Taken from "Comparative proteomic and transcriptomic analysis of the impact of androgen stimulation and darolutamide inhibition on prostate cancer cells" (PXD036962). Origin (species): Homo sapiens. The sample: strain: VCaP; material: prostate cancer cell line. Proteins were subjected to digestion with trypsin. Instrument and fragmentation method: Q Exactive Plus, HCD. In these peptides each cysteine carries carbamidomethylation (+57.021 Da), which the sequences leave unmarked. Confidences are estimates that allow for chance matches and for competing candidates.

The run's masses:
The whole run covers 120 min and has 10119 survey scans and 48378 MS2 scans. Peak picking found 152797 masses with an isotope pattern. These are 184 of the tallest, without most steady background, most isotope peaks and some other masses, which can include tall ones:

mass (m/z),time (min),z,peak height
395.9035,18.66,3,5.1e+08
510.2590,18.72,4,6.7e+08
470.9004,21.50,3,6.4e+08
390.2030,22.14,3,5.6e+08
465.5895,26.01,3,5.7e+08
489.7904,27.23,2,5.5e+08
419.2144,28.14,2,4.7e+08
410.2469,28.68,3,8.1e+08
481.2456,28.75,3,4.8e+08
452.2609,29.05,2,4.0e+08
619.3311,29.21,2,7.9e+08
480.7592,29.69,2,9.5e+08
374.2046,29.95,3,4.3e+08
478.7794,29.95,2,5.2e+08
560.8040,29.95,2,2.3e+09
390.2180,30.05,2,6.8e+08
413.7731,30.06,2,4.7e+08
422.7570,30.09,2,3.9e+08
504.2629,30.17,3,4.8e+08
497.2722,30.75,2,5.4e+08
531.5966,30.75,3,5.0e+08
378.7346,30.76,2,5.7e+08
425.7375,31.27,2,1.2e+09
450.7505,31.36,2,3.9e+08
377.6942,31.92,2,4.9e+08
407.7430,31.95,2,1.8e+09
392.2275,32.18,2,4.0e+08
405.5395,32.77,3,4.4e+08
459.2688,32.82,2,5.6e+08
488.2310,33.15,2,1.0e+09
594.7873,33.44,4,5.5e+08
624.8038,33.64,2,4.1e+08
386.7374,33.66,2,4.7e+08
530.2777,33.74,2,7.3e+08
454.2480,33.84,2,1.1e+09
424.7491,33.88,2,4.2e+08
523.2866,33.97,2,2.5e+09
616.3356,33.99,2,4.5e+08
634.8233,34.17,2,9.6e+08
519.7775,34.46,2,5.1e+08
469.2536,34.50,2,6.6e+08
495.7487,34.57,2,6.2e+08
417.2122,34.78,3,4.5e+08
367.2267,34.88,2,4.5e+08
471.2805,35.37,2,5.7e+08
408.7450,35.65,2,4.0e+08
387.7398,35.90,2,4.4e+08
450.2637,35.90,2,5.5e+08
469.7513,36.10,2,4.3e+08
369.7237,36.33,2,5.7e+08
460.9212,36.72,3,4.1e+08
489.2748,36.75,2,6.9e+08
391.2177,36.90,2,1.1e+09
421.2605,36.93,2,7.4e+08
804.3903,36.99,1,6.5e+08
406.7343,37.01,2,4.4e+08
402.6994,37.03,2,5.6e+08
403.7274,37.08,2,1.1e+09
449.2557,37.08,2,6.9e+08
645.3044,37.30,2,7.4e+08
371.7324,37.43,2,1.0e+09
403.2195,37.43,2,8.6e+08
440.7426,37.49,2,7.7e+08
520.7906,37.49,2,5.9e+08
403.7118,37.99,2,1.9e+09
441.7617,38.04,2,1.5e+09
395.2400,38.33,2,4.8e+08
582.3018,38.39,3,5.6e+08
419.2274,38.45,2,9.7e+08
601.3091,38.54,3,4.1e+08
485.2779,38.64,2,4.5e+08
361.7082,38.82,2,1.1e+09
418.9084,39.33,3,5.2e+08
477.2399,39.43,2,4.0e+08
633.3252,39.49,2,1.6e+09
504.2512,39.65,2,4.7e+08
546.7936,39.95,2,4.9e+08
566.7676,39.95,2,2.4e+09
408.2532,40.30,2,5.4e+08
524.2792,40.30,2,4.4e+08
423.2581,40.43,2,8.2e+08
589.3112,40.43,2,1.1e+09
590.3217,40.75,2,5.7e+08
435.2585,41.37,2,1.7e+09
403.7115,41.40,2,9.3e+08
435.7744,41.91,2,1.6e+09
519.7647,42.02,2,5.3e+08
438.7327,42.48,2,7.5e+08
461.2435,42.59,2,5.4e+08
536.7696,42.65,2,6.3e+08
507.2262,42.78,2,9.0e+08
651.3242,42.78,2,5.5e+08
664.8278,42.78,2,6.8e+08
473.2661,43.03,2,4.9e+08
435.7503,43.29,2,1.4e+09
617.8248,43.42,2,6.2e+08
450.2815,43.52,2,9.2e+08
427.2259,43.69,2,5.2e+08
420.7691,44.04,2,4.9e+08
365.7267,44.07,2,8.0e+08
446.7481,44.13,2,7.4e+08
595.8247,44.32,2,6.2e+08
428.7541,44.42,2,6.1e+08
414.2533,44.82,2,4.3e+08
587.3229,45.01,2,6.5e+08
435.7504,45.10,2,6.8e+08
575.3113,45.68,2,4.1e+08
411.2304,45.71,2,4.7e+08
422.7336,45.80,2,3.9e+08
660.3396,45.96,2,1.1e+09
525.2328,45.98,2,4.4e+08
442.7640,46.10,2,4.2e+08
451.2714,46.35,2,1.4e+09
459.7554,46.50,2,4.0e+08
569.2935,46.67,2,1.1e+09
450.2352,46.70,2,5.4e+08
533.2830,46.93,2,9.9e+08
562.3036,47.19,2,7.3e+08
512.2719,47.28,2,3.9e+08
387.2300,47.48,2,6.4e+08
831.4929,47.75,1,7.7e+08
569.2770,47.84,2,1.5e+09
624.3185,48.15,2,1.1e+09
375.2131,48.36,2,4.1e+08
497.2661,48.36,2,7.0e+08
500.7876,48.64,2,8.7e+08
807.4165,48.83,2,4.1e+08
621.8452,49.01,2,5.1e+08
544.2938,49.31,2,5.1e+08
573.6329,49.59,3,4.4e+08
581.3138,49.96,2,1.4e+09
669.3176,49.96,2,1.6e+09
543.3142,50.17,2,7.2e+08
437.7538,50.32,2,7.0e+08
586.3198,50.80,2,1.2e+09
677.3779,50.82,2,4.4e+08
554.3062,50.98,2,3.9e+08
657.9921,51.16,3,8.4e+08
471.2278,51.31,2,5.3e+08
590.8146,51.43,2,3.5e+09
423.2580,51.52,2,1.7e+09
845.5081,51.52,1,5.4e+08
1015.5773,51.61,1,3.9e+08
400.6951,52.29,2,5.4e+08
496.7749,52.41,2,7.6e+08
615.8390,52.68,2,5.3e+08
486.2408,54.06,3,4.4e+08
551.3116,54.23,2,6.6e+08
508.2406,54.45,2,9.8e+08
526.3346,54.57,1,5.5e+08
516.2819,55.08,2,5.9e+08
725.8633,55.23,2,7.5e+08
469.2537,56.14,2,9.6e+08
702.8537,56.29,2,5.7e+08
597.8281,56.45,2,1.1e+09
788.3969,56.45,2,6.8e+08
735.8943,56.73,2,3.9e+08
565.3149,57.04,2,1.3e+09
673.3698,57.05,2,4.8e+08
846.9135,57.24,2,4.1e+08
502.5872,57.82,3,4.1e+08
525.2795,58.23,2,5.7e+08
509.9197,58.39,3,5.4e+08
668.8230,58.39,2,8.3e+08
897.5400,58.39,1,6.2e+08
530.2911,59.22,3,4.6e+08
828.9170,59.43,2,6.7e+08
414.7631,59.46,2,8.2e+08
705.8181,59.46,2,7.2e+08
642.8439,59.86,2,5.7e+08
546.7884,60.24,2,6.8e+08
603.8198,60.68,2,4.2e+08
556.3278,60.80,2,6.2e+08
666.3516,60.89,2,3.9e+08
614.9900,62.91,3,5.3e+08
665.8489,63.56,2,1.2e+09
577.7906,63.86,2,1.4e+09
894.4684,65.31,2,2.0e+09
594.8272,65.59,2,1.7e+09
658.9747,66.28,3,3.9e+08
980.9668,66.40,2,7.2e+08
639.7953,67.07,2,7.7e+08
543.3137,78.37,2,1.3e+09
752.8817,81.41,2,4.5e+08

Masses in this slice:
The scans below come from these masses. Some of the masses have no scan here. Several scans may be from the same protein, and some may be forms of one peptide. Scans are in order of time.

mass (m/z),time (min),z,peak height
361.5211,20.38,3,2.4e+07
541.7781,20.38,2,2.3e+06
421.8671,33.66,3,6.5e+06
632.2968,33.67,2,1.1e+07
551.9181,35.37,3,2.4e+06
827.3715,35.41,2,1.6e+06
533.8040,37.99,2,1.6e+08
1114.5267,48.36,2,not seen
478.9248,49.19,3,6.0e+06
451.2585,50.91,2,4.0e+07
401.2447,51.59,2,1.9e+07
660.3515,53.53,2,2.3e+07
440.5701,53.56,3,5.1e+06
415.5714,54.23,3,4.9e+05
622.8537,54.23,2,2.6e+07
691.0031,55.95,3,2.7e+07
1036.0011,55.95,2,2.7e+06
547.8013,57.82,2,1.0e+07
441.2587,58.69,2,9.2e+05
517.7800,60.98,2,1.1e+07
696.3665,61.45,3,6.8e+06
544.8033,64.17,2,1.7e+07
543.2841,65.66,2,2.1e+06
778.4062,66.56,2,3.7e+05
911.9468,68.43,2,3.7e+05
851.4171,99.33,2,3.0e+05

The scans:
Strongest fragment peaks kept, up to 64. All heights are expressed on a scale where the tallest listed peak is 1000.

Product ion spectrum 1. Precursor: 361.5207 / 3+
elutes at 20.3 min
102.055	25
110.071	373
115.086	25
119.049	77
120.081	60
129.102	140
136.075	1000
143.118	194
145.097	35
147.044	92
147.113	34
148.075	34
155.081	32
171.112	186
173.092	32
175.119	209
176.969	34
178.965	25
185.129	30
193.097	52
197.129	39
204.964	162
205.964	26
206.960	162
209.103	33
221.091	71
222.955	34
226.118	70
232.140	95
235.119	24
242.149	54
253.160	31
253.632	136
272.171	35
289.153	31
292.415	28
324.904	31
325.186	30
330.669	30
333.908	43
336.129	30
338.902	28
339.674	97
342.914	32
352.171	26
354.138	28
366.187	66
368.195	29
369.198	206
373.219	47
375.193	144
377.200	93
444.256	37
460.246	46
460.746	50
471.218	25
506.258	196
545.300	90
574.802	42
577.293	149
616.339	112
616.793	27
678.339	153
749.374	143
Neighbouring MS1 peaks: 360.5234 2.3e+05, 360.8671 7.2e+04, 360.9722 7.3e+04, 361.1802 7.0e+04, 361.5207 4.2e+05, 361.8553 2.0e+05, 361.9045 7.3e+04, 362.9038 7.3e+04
Assignment: YGLATAHHGR, firm
Source protein: Protein DOP1B (DOP1B, Q9Y3R5)
Ion assignments: 110.07: imm(H); 136.08: imm(Y); 143.12: int(GL-CO); 145.10: int(AT-CO); 155.08: int(AT-H2O); 171.11: int(GL); 173.09: int(AT); 175.12: y1; 185.13: int(LA); 193.10: a2; 209.10: int(AH); 221.09: b2; 232.14: y2; 242.15: int(GLA); 253.63: y4++; 289.15: y5++; 330.67: y6-H2O++; 339.67: y6++; 352.17: y3-NH3; 366.19: y7-H2O++; 369.20: y3; 375.19: y7++; 460.25: y9++; 460.75: y9++ isotope; 506.26: b5; 577.29: b6; 678.34: y6; 749.37: y7

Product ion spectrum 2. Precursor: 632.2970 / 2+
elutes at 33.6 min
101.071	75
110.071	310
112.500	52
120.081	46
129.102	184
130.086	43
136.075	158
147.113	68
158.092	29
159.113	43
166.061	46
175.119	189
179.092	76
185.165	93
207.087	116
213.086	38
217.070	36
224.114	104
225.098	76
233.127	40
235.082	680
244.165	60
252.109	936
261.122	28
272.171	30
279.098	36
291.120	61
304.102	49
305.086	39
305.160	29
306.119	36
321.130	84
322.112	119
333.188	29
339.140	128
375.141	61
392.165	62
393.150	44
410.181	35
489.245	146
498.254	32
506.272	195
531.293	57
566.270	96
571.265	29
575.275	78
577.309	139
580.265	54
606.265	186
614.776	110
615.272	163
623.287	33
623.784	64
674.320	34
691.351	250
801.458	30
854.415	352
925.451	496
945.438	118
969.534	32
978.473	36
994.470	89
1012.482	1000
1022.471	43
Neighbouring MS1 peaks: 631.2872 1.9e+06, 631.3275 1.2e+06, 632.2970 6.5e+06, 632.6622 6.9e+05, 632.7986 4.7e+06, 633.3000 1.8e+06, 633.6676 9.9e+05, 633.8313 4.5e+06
Assignment: NHSAYNAPSFR, firm
Source protein: Protein DOP1B (DOP1B, Q9Y3R5)
Ion assignments: 110.07: imm(H); 120.08: imm(F); 136.08: imm(Y); 158.09: y1-NH3; 175.12: y1; 207.09: int(HS-H2O); 224.11: a2; 225.10: int(HS); 235.08: b2-NH3; 252.11: b2; 305.16: y2-NH3; 321.13: b3-H2O; 322.11: b3-NH3; 339.14: b3; 392.17: b4-H2O; 393.15: b4-NH3; 410.18: b4; 489.25: y4-NH3; 506.27: y4; 566.27: y10-H2O++; 575.28: y10++; 577.31: y5; 623.29: precursor-H2O++; 623.78: precursor-NH3++; 674.32: y6-NH3; 691.35: y6; 854.42: y7; 925.45: y8; 994.47: y9-H2O; 1012.48: y9

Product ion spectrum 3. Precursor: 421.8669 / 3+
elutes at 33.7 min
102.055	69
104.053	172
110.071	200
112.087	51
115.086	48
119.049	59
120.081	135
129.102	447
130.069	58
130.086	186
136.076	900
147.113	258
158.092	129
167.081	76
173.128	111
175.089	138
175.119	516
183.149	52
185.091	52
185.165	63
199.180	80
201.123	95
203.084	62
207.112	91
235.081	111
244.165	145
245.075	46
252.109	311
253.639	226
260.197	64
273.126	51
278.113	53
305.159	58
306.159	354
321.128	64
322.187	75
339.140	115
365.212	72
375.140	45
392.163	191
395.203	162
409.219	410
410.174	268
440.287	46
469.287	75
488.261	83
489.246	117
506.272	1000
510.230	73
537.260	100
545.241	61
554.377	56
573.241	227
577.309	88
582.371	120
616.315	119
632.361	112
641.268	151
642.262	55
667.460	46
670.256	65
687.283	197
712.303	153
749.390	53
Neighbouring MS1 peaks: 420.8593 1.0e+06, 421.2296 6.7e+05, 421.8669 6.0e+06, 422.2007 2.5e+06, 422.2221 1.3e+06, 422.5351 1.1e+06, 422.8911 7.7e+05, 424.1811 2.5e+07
Same neutral mass as scan 2, at another charge and at about the same time. Shared peaks include that scan's b2, b3, b4, y1, y4 and y5.
Assignment: NHSAYNAPSFR, firm
Source protein: Protein DOP1B (DOP1B, Q9Y3R5)
Ion assignments: 110.07: imm(H); 112.09: imm(R-NH3); 120.08: imm(F); 136.08: imm(Y); 158.09: y1-NH3; 167.08: int(PS-H2O); 175.12: y1; 185.09: int(PS); 235.08: b2-NH3; 252.11: b2; 253.64: y4++; 278.11: int(YN); 305.16: y2-NH3; 321.13: b3-H2O; 322.19: y2; 339.14: b3; 392.16: b4-H2O; 409.22: y3; 410.17: b4; 488.26: y4-H2O; 489.25: y4-NH3; 506.27: y4; 545.24: b10++; 573.24: b5; 577.31: y5; 670.26: b6-NH3; 687.28: b6

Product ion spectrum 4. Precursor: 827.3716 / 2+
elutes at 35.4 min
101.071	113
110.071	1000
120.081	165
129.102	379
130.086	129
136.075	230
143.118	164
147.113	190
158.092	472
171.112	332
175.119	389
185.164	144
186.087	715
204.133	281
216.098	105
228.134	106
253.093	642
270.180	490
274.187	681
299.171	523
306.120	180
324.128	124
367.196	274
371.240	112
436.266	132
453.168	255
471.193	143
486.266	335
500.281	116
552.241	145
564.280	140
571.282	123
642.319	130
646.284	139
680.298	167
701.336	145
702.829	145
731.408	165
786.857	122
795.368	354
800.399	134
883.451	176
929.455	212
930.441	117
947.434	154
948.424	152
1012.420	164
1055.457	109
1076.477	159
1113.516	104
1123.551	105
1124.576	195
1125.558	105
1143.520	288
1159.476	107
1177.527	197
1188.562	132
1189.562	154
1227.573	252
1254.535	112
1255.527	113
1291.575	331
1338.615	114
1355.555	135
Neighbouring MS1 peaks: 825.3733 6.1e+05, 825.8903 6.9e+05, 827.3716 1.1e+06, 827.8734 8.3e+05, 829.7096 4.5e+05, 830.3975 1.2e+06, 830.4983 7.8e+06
Assignment: HDAEVQNM[+15.9949]AFQYGK, firm
Source protein: All trans-polyprenyl-diphosphate synthase PDSS2 (PDSS2, Q86YH6)
Ion assignments: 101.07: imm(Q); 110.07: imm(H); 120.08: imm(F); 129.10: y1-H2O; 130.09: y1-NH3; 136.08: imm(Y); 147.11: y1; 204.13: y2; 253.09: b2; 306.12: b3-H2O; 324.13: b3; 367.20: y3; 453.17: b4; 471.19: b8++; 552.24: b5; 642.32: y5; 680.30: b6; 701.34: y12++; 795.37: precursor-CH4SO++; 1012.42: b9; 1159.48: b10

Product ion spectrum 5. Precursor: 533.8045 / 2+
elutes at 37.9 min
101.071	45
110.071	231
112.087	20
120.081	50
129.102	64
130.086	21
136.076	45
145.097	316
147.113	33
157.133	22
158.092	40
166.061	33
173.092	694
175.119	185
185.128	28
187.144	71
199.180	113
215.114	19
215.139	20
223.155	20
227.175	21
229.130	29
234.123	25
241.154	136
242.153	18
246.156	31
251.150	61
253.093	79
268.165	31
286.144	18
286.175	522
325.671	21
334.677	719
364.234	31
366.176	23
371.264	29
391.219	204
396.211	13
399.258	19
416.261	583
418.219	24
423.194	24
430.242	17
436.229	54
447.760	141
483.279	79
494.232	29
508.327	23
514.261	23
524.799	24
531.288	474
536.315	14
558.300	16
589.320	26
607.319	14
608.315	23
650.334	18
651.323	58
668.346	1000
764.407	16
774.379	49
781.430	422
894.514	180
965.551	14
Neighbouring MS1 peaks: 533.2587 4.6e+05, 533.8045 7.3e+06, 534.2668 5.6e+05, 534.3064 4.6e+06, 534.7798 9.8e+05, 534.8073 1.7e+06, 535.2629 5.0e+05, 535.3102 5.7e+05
Assignment: TALIHDGLAR, firm
Source protein: Small ribosomal subunit protein eS12 (RPS12, P25398)
Ion assignments: 110.07: imm(H); 112.09: imm(R-NH3); 145.10: a2; 157.13: int(AL-CO); 158.09: y1-NH3; 173.09: b2; 175.12: y1; 185.13: int(AL); 199.18: int(LI-CO); 223.16: int(IH-CO); 227.18: int(LI); 229.13: y2-NH3; 246.16: y2; 251.15: int(IH); 253.09: int(HD); 268.17: b3-H2O; 286.18: b3; 325.67: y6-H2O++; 334.68: y6++; 364.23: int(LIH); 366.18: int(IHD); 371.26: a4; 391.22: y7++; 399.26: b4; 416.26: y4; 447.76: y8++; 483.28: y9++; 514.26: y5-NH3; 524.80: precursor-H2O++; 531.29: y5; 536.32: b5; 650.33: y6-H2O; 651.32: y6-NH3; 668.35: y6; 764.41: y7-NH3; 781.43: y7; 894.51: y8; 965.55: y9

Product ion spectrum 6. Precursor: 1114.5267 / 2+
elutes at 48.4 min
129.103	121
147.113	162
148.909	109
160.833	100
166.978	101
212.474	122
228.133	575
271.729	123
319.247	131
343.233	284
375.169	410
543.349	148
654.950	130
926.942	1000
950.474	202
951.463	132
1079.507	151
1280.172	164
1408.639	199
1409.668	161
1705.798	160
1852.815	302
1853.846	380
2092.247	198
Assignment: VQM[+15.9949]PPSYLDTESTSGTSSPVK with an M+1 precursor, good
Source protein: Protein DOP1B (DOP1B, Q9Y3R5)
Ion assignments: 129.10: y1-H2O; 147.11: y1; 228.13: b2; 343.23: y3; 375.17: b3; 926.94: y18++; 950.47: y10; 1079.51: y11

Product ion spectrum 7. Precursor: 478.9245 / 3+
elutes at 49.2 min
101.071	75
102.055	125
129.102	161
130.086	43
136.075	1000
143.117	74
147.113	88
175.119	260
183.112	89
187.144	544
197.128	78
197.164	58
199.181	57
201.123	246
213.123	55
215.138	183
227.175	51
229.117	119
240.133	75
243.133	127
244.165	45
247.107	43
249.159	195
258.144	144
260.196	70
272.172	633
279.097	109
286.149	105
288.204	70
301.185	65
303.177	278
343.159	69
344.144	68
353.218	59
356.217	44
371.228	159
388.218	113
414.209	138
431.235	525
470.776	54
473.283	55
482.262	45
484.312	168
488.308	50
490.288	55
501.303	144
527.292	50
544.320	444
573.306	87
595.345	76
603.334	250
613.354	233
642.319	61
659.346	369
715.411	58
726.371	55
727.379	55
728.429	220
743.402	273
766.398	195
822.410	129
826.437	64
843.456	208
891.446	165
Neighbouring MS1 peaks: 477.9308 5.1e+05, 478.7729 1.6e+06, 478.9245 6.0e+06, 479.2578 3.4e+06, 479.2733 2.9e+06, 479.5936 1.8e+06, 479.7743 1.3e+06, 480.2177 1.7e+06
Assignment: KELLEYDLQQR, firm
Source protein: E3 ubiquitin-protein ligase UBR4 (UBR4, Q5T4S7)
Ion assignments: 101.07: imm(Q); 102.06: imm(E); 136.08: imm(Y); 175.12: y1; 199.18: int(LL-CO); 201.12: int(DL-CO); 215.14: int(EL-CO); 227.18: int(LL); 229.12: int(DL); 240.13: b2-H2O; 243.13: int(EL); 258.14: b2; 279.10: int(YD); 286.15: y2-NH3; 303.18: y2; 353.22: b3-H2O; 356.22: int(ELL); 371.23: b3; 414.21: y3-NH3; 431.24: y3; 484.31: b4; 527.29: y4-NH3; 544.32: y4; 595.35: b5-H2O; 613.35: b5; 642.32: y5-NH3; 659.35: y5; 822.41: y6; 891.45: b7

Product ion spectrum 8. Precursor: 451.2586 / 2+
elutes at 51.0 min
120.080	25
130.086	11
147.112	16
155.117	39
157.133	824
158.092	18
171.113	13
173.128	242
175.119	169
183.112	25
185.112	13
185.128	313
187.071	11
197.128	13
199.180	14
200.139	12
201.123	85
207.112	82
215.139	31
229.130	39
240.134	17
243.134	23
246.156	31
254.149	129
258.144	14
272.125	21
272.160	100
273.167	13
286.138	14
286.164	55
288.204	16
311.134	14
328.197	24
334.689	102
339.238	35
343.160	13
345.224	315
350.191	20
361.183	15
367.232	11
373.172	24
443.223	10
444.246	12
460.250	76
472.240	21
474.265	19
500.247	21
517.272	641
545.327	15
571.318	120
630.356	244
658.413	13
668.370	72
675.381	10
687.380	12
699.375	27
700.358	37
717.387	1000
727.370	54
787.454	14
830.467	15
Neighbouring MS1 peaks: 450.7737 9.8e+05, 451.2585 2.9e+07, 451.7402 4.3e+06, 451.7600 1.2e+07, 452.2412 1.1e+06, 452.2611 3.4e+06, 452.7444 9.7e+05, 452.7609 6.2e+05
Assignment: ALSLGDVAR, firm
Source protein: Protein DOP1B (DOP1B, Q9Y3R5)
Ion assignments: 157.13: a2; 158.09: y1-NH3; 171.11: int(LG); 173.13: int(LS-CO); 175.12: y1; 183.11: int(LS-H2O); 185.13: b2; 201.12: int(LS); 229.13: y2-NH3; 240.13: int(SLG-H2O); 246.16: y2; 254.15: b3-H2O; 258.14: int(SLG); 272.13: int(GDV); 272.16: b3; 286.14: int(LGD); 328.20: y3-NH3; 343.16: int(GDVA); 345.22: y3; 350.19: y7-H2O++; 367.23: b4-H2O; 373.17: int(SLGD); 443.22: y4-NH3; 460.25: y4; 500.25: y5-NH3; 517.27: y5; 630.36: y6; 699.38: y7-H2O; 700.36: y7-NH3; 717.39: y7; 830.47: y8

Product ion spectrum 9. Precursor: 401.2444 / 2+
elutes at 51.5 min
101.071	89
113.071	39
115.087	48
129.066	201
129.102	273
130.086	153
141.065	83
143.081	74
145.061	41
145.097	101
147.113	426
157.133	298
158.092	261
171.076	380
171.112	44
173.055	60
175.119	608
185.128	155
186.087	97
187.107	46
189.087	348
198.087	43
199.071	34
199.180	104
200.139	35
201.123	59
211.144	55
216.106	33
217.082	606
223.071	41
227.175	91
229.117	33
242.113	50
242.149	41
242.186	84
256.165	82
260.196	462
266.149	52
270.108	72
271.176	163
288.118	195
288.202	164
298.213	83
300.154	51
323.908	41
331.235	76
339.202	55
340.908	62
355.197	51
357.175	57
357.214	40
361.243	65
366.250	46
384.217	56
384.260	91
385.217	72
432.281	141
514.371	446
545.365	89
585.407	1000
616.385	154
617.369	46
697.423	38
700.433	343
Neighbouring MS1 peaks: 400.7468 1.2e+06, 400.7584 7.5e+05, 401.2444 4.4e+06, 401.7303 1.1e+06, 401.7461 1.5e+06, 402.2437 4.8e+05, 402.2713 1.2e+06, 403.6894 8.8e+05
Assignment: TDALLLR, tentative / TDAIILR, tentative
Source protein: Protein DOP1B (DOP1B, Q9Y3R5) (or a close relative)
Ion assignments for the first candidate: 157.13: int(AL-CO); 158.09: y1-NH3; 175.12: y1; 185.13: int(AL); 189.09: a2; 199.07: b2-H2O; 199.18: int(LL-CO); 217.08: b2; 227.18: int(LL); 270.11: b3-H2O; 271.18: y2-NH3; 288.12: b3; 288.20: y2; 298.21: int(ALL); 300.15: int(DAL); 384.26: y3-NH3; 514.37: y4; 585.41: y5; 700.43: y6

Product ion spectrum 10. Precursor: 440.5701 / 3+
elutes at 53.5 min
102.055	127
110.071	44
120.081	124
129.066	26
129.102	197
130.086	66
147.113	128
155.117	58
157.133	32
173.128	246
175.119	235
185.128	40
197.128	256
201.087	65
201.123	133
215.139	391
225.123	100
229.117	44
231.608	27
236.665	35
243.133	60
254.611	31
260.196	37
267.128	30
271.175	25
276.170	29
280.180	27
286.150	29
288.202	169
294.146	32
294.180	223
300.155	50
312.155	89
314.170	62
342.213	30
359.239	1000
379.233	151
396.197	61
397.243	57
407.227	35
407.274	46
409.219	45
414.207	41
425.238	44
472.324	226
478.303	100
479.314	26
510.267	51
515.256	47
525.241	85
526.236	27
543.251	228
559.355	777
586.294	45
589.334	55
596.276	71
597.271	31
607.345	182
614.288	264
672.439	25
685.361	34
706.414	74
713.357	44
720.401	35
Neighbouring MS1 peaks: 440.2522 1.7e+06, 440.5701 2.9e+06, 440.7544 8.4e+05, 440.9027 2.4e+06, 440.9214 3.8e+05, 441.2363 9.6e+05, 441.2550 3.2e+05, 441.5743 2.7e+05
Assignment: ERQEAVEALFK, firm
Source protein: Protein DOP1B (DOP1B, Q9Y3R5)
Ion assignments: 102.06: a1; 120.08: imm(F); 129.10: y1-H2O; 130.09: y1-NH3; 147.11: y1; 276.17: y2-H2O; 286.15: b2; 294.18: y2; 300.16: int(EAV); 314.17: int(EAL); 396.20: b3-H2O; 414.21: b3; 478.30: y4; 515.26: a4; 525.24: b4-H2O; 543.25: b4; 586.29: a5; 589.33: y5-H2O; 596.28: b5-H2O; 607.35: y5; 614.29: b5; 685.36: a6; 706.41: y6; 713.36: b6

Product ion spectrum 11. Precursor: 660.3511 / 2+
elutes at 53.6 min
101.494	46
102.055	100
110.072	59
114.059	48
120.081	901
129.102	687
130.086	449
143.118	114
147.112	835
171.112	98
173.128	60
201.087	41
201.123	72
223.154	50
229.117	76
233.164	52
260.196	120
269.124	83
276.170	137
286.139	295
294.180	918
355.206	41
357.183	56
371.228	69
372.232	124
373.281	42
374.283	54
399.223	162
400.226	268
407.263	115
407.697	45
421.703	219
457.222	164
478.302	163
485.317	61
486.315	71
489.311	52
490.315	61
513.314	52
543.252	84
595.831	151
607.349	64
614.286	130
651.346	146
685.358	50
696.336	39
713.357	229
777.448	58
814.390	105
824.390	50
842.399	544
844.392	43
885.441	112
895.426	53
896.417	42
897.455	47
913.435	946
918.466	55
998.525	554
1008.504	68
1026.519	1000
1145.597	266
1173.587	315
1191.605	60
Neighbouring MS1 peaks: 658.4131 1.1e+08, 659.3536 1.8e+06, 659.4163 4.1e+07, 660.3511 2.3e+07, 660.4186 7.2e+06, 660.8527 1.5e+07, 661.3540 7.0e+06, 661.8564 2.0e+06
Same neutral mass as scan 10, at another charge and at about the same time. Shared peaks include scan 10's b4, b5, b6, y1, y2, y4 and y5.
Assignment: ERQEAVEALFK, firm
Source protein: Protein DOP1B (DOP1B, Q9Y3R5)
Ion assignments: 102.06: a1; 120.08: imm(F); 129.10: y1-H2O; 130.09: y1-NH3; 143.12: int(AV-CO); 147.11: y1; 171.11: int(AV); 201.09: int(EA); 201.12: int(VE-CO); 229.12: int(VE); 269.12: b2-NH3; 276.17: y2-H2O; 294.18: y2; 357.18: b6++; 407.26: y3; 421.70: b7++; 457.22: b8++; 478.30: y4; 543.25: b4; 595.83: y10++; 607.35: y5; 614.29: b5; 651.35: precursor-H2O++; 685.36: a6; 696.34: b6-NH3; 713.36: b6; 777.45: y7; 824.39: b7-H2O; 842.40: b7; 885.44: a8; 895.43: b8-H2O; 896.42: b8-NH3; 913.44: b8; 998.53: a9; 1008.50: b9-H2O; 1026.52: b9; 1145.60: a10; 1173.59: b10

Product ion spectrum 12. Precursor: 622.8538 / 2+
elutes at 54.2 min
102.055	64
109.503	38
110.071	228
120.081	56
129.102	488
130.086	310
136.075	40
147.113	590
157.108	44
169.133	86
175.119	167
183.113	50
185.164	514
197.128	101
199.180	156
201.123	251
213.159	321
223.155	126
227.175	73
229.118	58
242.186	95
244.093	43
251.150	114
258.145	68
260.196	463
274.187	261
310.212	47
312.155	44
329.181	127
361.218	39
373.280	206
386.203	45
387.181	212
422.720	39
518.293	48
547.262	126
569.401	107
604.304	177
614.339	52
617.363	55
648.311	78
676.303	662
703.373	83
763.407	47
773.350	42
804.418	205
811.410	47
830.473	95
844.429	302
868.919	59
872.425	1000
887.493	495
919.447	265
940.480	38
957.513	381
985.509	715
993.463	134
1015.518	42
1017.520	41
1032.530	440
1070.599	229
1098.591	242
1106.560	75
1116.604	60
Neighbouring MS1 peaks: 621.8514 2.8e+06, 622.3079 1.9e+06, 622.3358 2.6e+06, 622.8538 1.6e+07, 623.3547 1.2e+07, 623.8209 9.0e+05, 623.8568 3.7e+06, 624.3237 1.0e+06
Assignment: RGGFEEPVLLK, firm
Source protein: Deoxynucleoside triphosphate triphosphohydrolase SAMHD1 (SAMHD1, Q9Y3Z3)
Ion assignments: 102.06: imm(E); 120.08: imm(F); 129.10: y1-H2O; 130.09: y1-NH3; 147.11: y1; 169.13: int(PV-CO); 185.16: int(VL-CO); 197.13: int(PV); 199.18: int(LL-CO); 213.16: int(VL); 227.18: int(LL); 242.19: y2-H2O; 260.20: y2; 310.21: int(PVL); 373.28: y3; 387.18: b7++; 547.26: b5; 569.40: y5; 614.34: precursor-NH3++; 648.31: a6; 676.30: b6; 773.35: b7; 844.43: a8; 872.43: b8; 957.51: a9; 985.51: b9; 1070.60: a10; 1098.59: b10

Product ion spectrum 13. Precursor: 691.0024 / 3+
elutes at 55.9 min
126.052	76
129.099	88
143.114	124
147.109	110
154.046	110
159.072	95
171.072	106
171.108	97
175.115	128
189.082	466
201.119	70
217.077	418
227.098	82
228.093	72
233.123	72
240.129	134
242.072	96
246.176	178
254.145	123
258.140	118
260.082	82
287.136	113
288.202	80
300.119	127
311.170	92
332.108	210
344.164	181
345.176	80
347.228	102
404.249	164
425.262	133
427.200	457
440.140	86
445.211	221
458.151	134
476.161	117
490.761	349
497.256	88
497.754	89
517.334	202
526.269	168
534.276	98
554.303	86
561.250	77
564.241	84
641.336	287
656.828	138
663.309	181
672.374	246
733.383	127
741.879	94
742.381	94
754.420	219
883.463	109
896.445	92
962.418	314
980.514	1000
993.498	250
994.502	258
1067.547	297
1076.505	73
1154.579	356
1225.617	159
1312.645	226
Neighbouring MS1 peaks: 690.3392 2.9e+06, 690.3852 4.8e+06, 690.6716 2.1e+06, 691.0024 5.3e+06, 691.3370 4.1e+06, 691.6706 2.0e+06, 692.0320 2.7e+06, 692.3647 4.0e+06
Assignment: SEDSGIGLSASSPELSEHLR, firm
Source protein: Protein DOP1B (DOP1B, Q9Y3R5)
Ion assignments: 288.20: y2; 332.11: b3; 425.26: y3; 458.15: b5-H2O; 476.16: b5; 490.76: y8++; 534.28: y9++; 554.30: y4; 641.34: y5; 656.83: y12++; 741.88: y14++; 742.38: y14++ isotope; 754.42: y6; 883.46: y7; 980.51: y8; 1067.55: y9; 1154.58: y10; 1225.62: y11; 1312.65: y12

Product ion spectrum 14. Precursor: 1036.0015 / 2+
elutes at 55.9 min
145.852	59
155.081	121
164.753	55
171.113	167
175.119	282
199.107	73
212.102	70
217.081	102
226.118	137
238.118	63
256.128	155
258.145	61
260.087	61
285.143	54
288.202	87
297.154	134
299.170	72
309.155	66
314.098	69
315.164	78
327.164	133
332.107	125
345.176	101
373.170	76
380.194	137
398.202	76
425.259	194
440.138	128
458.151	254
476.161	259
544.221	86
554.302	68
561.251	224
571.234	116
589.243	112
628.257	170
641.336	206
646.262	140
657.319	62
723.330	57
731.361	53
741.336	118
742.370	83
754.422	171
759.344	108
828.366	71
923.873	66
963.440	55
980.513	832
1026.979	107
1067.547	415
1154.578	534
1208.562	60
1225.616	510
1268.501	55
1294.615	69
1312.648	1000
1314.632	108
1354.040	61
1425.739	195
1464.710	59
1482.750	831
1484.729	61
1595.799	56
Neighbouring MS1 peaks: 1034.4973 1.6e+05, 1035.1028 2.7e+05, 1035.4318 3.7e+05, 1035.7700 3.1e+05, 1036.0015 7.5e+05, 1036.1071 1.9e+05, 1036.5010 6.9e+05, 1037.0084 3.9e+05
The same neutral mass as scan 13, in a different charge state and at about the same time. Shared peaks include that scan's y4, y5, y6, y8, y9, y10, y11 and y12.
Assignment: SEDSGIGLSASSPELSEHLR, firm
Source protein: Protein DOP1B (DOP1B, Q9Y3R5)
Ion assignments: 171.11: int(GI); 175.12: y1; 217.08: b2; 258.15: int(SGI); 260.09: int(DSG); 288.20: y2; 314.10: b3-H2O; 315.16: int(SGIG); 332.11: b3; 373.17: int(DSGI); 380.19: int(EHL); 425.26: y3; 458.15: b5-H2O; 476.16: b5; 554.30: y4; 561.25: a6; 571.23: b6-H2O; 589.24: b6; 628.26: b7-H2O; 641.34: y5; 646.26: b7; 741.34: b8-H2O; 754.42: y6; 759.34: b8; 828.37: b9-H2O; 980.51: y8; 1026.98: precursor-H2O++; 1067.55: y9; 1154.58: y10; 1225.62: y11; 1312.65: y12; 1425.74: y13; 1482.75: y14

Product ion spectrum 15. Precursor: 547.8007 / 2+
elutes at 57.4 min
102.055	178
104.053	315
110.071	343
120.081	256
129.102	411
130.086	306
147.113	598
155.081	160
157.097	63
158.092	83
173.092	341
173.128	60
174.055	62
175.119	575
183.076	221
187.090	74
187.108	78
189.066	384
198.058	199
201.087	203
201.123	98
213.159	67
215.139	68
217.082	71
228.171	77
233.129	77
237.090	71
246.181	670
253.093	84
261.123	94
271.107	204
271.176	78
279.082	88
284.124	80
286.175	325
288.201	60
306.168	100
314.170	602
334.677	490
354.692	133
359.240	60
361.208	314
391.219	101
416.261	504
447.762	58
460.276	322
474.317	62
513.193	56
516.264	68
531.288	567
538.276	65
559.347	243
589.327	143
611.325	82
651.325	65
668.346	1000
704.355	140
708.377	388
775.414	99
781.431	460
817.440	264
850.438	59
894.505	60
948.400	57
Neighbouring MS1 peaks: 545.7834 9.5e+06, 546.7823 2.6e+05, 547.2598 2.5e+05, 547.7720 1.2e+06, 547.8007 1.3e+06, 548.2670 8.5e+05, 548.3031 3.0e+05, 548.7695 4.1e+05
Relative to scan 5, this peptide measures about 27.99 Da heavier. Shared peaks include that scan's y1, y4, y5, y6, y6++, y7, y7++ and y8++. Shifted by that mass: that scan's b2 to 201.09, b3 to 314.17.
Assignment: [+27.9949]-TALIHDGLAR, good
Source protein: Small ribosomal subunit protein eS12 (RPS12, P25398)
Ion assignments: 102.06: a1; 110.07: imm(H); 158.09: y1-NH3; 173.09: a2; 175.12: y1; 183.08: b2-H2O; 201.09: b2; 253.09: int(HD); 286.18: a3; 314.17: b3; 334.68: y6++; 359.24: y3; 391.22: y7++; 416.26: y4; 447.76: y8++; 531.29: y5; 651.33: y6-NH3; 668.35: y6; 781.43: y7

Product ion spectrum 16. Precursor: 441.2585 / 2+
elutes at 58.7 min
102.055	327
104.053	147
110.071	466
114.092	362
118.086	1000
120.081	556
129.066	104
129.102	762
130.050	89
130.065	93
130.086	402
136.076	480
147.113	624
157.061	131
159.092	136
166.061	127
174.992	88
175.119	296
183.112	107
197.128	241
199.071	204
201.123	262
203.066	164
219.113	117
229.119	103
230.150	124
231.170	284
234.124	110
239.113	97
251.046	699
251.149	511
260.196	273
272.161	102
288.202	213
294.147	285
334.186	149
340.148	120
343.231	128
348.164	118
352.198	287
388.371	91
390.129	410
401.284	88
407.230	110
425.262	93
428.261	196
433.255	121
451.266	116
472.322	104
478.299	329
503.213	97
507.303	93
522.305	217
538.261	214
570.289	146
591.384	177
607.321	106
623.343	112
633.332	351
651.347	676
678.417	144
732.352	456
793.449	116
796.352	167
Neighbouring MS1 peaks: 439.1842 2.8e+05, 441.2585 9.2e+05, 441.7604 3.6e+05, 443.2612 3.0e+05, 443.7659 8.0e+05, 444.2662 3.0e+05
Assignment: IHTVAELV, firm
Source protein: Zinc finger and SCAN domain-containing protein 9 (ZSCAN9, O15535)
Ion assignments: 102.06: imm(E); 110.07: imm(H); 118.09: y1; 231.17: y2; 251.15: b2; 272.16: int(TVA); 334.19: b3-H2O; 352.20: b3; 433.26: b4-H2O; 451.27: b4; 522.31: b5; 633.33: b6-H2O; 651.35: b6

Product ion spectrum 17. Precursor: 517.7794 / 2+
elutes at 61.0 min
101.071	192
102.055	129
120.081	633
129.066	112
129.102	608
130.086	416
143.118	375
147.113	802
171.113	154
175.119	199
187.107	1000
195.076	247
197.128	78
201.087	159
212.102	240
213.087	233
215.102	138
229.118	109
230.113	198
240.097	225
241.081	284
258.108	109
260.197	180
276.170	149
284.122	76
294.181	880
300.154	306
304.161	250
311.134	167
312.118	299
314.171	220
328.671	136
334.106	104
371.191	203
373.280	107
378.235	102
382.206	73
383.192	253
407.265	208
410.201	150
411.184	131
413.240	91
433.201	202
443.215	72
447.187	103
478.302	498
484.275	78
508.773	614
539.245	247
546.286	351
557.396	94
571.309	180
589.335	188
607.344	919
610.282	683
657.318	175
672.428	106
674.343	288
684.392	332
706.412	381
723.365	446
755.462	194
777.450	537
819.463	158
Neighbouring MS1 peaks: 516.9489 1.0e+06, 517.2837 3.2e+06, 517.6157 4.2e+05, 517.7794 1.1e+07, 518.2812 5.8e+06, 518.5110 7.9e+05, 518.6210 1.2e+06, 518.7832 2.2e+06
Compared with scan 11, the neutral mass is about 285.14 Da lighter. Shared peaks include that scan's y1, y2, y3, y4, y5 and y7. Moved by the same mass: that scan's b4 to 258.11 (b2 here).
Assignment: QEAVEALFK, firm
Source protein: Protein DOP1B (DOP1B, Q9Y3R5)
Ion assignments: 101.07: a1; 102.06: imm(E); 120.08: imm(F); 129.10: y1-H2O; 130.09: y1-NH3; 143.12: int(AV-CO); 147.11: y1; 171.11: int(AV); 201.09: int(EA); 229.12: int(VE); 230.11: a2; 240.10: b2-H2O; 241.08: b2-NH3; 258.11: b2; 276.17: y2-H2O; 294.18: y2; 300.15: int(EAV); 311.13: b3-H2O; 312.12: b3-NH3; 314.17: int(EAL); 371.19: int(AVEA); 407.27: y3; 410.20: b4-H2O; 411.18: b4-NH3; 413.24: int(VEAL); 478.30: y4; 508.77: precursor-H2O++; 539.25: b5-H2O; 589.34: y5-H2O; 607.34: y5; 610.28: b6-H2O; 706.41: y6; 723.37: b7-H2O; 777.45: y7

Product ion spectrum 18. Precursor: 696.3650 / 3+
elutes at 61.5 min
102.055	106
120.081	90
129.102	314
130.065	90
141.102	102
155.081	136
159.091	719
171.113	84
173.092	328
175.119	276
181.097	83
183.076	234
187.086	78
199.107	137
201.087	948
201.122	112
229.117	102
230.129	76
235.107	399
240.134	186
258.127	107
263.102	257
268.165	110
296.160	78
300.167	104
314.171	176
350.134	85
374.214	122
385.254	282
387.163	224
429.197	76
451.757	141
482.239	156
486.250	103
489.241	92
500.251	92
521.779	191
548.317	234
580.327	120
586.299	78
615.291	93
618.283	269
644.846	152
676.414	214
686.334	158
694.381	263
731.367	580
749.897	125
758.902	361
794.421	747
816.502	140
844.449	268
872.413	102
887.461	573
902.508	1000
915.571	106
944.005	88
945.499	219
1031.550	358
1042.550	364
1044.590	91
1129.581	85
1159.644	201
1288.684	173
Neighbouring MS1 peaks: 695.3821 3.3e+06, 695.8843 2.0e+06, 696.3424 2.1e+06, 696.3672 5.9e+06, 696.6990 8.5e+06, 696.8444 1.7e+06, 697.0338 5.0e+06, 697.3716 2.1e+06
Assignment: EAIWAEVEKEPEKYPLR, firm
Source protein: Protein DOP1B (DOP1B, Q9Y3R5)
Ion assignments: 102.06: a1; 159.09: imm(W); 173.09: a2; 175.12: y1; 183.08: b2-H2O; 201.09: b2; 201.12: int(EV-CO); 229.12: int(EV); 296.16: b3-H2O; 300.17: int(IW); 314.17: b3; 385.25: y3; 387.16: int(WAE); 429.20: int(AEVE); 451.76: y7++; 482.24: b4-H2O; 500.25: b4; 548.32: y4; 580.33: y9++; 644.85: y10++; 676.41: y5; 694.38: y11++; 749.90: y12-H2O++; 758.90: y12++; 794.42: y13++; 887.46: y14++; 902.51: y7; 944.01: y15++; 1031.55: y8; 1159.64: y9; 1288.68: y10

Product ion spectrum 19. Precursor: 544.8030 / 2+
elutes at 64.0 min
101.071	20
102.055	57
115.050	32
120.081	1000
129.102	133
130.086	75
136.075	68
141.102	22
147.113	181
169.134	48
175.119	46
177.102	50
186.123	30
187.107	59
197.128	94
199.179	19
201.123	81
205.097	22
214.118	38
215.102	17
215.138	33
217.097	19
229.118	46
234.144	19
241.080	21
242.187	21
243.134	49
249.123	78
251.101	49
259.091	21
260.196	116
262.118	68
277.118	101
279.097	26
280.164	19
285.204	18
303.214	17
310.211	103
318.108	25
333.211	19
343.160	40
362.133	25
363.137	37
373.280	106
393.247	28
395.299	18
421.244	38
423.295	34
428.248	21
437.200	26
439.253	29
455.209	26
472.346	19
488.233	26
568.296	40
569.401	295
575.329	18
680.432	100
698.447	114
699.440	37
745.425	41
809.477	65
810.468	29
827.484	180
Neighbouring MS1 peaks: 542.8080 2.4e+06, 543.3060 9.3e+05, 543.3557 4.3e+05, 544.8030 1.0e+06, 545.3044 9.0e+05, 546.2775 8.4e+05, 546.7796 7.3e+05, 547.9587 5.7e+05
Against scan 12, this peptide measures about 156.10 Da lighter. Recurring here: that scan's y1, y2, y3 and y5.
Assignment: GGFEEPVLLK, firm
Source protein: Deoxynucleoside triphosphate triphosphohydrolase SAMHD1 (SAMHD1, Q9Y3Z3)
Ion assignments: 102.06: imm(E); 115.05: b2; 120.08: imm(F); 129.10: y1-H2O; 130.09: y1-NH3; 147.11: y1; 169.13: int(PV-CO); 177.10: int(GF-CO); 197.13: int(PV); 205.10: int(GF); 241.08: int(EE-H2O); 242.19: y2-H2O; 249.12: int(FE-CO); 259.09: int(EE); 260.20: y2; 262.12: b3; 277.12: int(FE); 285.20: y5++; 310.21: int(PVL); 373.28: y3; 423.30: int(PVLL); 439.25: int(EPVL); 472.35: y4; 569.40: y5; 680.43: y6-H2O; 698.45: y6; 809.48: y7-H2O; 827.48: y7

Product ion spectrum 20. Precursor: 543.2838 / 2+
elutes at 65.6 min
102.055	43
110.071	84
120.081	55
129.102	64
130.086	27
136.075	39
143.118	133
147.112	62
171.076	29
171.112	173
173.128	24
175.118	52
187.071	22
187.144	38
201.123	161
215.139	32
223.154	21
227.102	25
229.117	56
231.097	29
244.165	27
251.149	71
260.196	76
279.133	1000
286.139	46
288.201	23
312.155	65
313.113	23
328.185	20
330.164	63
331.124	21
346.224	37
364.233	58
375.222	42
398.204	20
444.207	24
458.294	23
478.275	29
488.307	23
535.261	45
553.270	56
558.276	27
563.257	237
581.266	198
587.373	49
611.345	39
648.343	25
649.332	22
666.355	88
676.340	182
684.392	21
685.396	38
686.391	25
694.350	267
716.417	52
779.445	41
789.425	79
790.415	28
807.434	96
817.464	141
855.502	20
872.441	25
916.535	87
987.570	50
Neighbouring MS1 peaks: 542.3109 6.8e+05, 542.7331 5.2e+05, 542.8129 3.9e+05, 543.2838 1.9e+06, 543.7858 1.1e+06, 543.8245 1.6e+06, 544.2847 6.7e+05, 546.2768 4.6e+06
Assignment: ESNIHLIPY, firm
Source protein: E3 ubiquitin-protein ligase UBR4 (UBR4, Q5T4S7)
Ion assignments: 102.06: a1; 110.07: imm(H); 136.08: imm(Y); 223.15: int(IH-CO); 251.15: int(IH); 279.13: y2; 313.11: b3-H2O; 331.12: b3; 364.23: int(IHL); 444.21: b4; 478.28: int(NIHL); 553.27: a5; 563.26: b5-H2O; 581.27: b5; 666.36: a6; 676.34: b6-H2O; 694.35: b6; 789.43: b7-H2O; 790.42: b7-NH3; 807.43: b7

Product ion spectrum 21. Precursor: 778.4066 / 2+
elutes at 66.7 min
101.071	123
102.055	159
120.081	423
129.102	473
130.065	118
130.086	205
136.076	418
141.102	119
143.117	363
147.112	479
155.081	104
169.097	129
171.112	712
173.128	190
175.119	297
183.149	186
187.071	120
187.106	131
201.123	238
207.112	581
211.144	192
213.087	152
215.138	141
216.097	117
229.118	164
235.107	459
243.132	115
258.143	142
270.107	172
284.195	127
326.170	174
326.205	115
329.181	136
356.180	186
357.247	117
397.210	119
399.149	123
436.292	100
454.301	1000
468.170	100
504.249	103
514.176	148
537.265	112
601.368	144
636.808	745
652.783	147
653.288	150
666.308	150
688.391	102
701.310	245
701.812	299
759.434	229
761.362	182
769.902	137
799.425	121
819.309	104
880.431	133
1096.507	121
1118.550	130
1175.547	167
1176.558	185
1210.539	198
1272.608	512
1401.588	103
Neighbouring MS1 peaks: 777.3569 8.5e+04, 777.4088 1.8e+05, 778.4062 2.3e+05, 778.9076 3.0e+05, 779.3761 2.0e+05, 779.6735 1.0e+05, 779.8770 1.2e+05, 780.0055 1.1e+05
Assignment: AVIPGDEDASFPPLK, firm
Source protein: Protein DOP1B (DOP1B, Q9Y3R5)
Ion assignments: 102.06: imm(E); 120.08: imm(F); 129.10: y1-H2O; 130.09: y1-NH3; 143.12: a2; 147.11: y1; 171.11: b2; 270.11: int(PGD); 284.20: b3; 357.25: y3; 399.15: int(PGDE); 436.29: y4-H2O; 454.30: y4; 514.18: int(PGDED); 601.37: y5; 636.81: y12++; 688.39: y6; 759.43: y7; 1175.55: y11; 1176.56: y11 isotope; 1272.61: y12

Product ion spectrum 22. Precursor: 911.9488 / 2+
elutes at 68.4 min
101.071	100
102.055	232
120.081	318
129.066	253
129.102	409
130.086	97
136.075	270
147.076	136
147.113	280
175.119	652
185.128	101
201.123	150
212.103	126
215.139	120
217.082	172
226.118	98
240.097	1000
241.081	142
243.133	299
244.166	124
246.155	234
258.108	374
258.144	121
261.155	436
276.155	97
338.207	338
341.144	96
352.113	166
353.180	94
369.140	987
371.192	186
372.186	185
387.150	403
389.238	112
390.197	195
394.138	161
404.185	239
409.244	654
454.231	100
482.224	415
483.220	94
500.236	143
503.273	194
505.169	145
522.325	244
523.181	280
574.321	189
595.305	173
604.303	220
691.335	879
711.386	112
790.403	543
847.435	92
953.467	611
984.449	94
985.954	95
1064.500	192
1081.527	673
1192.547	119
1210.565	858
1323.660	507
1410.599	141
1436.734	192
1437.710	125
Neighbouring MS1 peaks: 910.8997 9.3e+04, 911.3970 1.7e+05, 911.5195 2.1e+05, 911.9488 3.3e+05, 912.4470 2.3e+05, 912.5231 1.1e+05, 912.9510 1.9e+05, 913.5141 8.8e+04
Assignment: EQELLEQYVSTVNDR, firm
Source protein: MICAL-like protein 2 (MICALL2, Q8IY33)
Ion assignments: 101.07: imm(Q); 102.06: a1; 136.08: imm(Y); 175.12: y1; 201.12: int(TV); 215.14: int(EL-CO); 240.10: b2-H2O; 241.08: b2-NH3; 243.13: int(EL); 258.11: b2; 353.18: int(QEL-H2O); 369.14: b3-H2O; 371.19: int(QEL); 387.15: b3; 404.19: y3; 482.22: b4-H2O; 500.24: b4; 595.31: b5-H2O; 604.30: y5; 691.34: y6; 790.40: y7; 953.47: y8; 1064.50: y9-NH3; 1081.53: y9; 1192.55: y10-H2O; 1210.57: y10; 1323.66: y11; 1436.73: y12

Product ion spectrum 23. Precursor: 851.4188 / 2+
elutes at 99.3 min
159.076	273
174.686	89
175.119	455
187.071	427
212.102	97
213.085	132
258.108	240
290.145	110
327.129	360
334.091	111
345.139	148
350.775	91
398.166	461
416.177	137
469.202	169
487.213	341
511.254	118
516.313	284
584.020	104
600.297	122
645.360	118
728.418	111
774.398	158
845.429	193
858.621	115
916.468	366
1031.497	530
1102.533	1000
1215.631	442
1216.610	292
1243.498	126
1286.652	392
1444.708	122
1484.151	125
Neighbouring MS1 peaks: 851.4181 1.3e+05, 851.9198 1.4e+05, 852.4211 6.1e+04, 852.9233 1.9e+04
Assignment: DAASAALADAAEELLDR, firm
Source protein: Glutamate-rich protein 1 (ERICH1, Q86X53)
Ion assignments: 159.08: a2; 175.12: y1; 187.07: b2; 258.11: b3; 290.15: y2; 327.13: b4-H2O; 345.14: b4; 398.17: b5-H2O; 416.18: b5; 469.20: b6-H2O; 487.21: b6; 516.31: y4; 600.30: b7; 645.36: y5; 774.40: y6; 845.43: y7; 916.47: y8; 1031.50: y9; 1102.53: y10; 1286.65: y12

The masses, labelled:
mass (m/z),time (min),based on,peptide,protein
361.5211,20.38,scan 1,YGLATAHHGR,DOP1B
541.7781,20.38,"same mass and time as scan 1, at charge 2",YGLATAHHGR,DOP1B
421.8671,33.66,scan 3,NHSAYNAPSFR,DOP1B
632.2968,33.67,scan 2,NHSAYNAPSFR,DOP1B
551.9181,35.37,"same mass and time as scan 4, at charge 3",HDAEVQNM[+15.9949]AFQYGK,PDSS2
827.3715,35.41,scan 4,HDAEVQNM[+15.9949]AFQYGK,PDSS2
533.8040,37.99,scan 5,TALIHDGLAR,RPS12
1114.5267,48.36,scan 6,VQM[+15.9949]PPSYLDTESTSGTSSPVK with an M+1 precursor,DOP1B
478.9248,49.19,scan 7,KELLEYDLQQR,UBR4
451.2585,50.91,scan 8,ALSLGDVAR,DOP1B
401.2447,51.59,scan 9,TDALLLR (I or L uncertain),DOP1B (or a close relative)
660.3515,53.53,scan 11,ERQEAVEALFK,DOP1B
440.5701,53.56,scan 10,ERQEAVEALFK,DOP1B
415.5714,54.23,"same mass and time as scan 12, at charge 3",RGGFEEPVLLK,SAMHD1
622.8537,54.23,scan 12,RGGFEEPVLLK,SAMHD1
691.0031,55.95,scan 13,SEDSGIGLSASSPELSEHLR,DOP1B
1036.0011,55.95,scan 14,SEDSGIGLSASSPELSEHLR,DOP1B
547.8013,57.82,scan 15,[+27.9949]-TALIHDGLAR,RPS12
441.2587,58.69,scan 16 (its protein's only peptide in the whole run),IHTVAELV,ZSCAN9 (rests on one peptide)
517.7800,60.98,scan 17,QEAVEALFK,DOP1B
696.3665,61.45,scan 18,EAIWAEVEKEPEKYPLR,DOP1B
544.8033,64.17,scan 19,GGFEEPVLLK,SAMHD1
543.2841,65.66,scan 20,ESNIHLIPY,UBR4
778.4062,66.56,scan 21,AVIPGDEDASFPPLK,DOP1B
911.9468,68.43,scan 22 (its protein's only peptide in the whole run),EQELLEQYVSTVNDR,MICALL2 (rests on one peptide)
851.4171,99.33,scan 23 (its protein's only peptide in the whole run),DAASAALADAAEELLDR,ERICH1 (rests on one peptide)

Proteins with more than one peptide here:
- Scans 1, 2, 3, 6, 8, 9, 10, 11, 13, 14, 17, 18 and 21: 10 peptides of Protein DOP1B (DOP1B, Q9Y3R5). These scans cover residues 165-171, 539-559, 571-605, 986-994, 1065-1081, 1216-1226, 1402-1411 and 1939-1949 of its 2298 residues. 1 of the peptides could also come from a close relative.
- Scans 7 and 20: 2 peptides of E3 ubiquitin-protein ligase UBR4 (UBR4, Q5T4S7). These scans cover residues 3826-3836 and 4984-4992 of its 5183 residues.
- Scans 12 and 19: 2 peptides of Deoxynucleoside triphosphate triphosphohydrolase SAMHD1 (SAMHD1, Q9Y3Z3). These scans cover residues 56-66 of its 626 residues.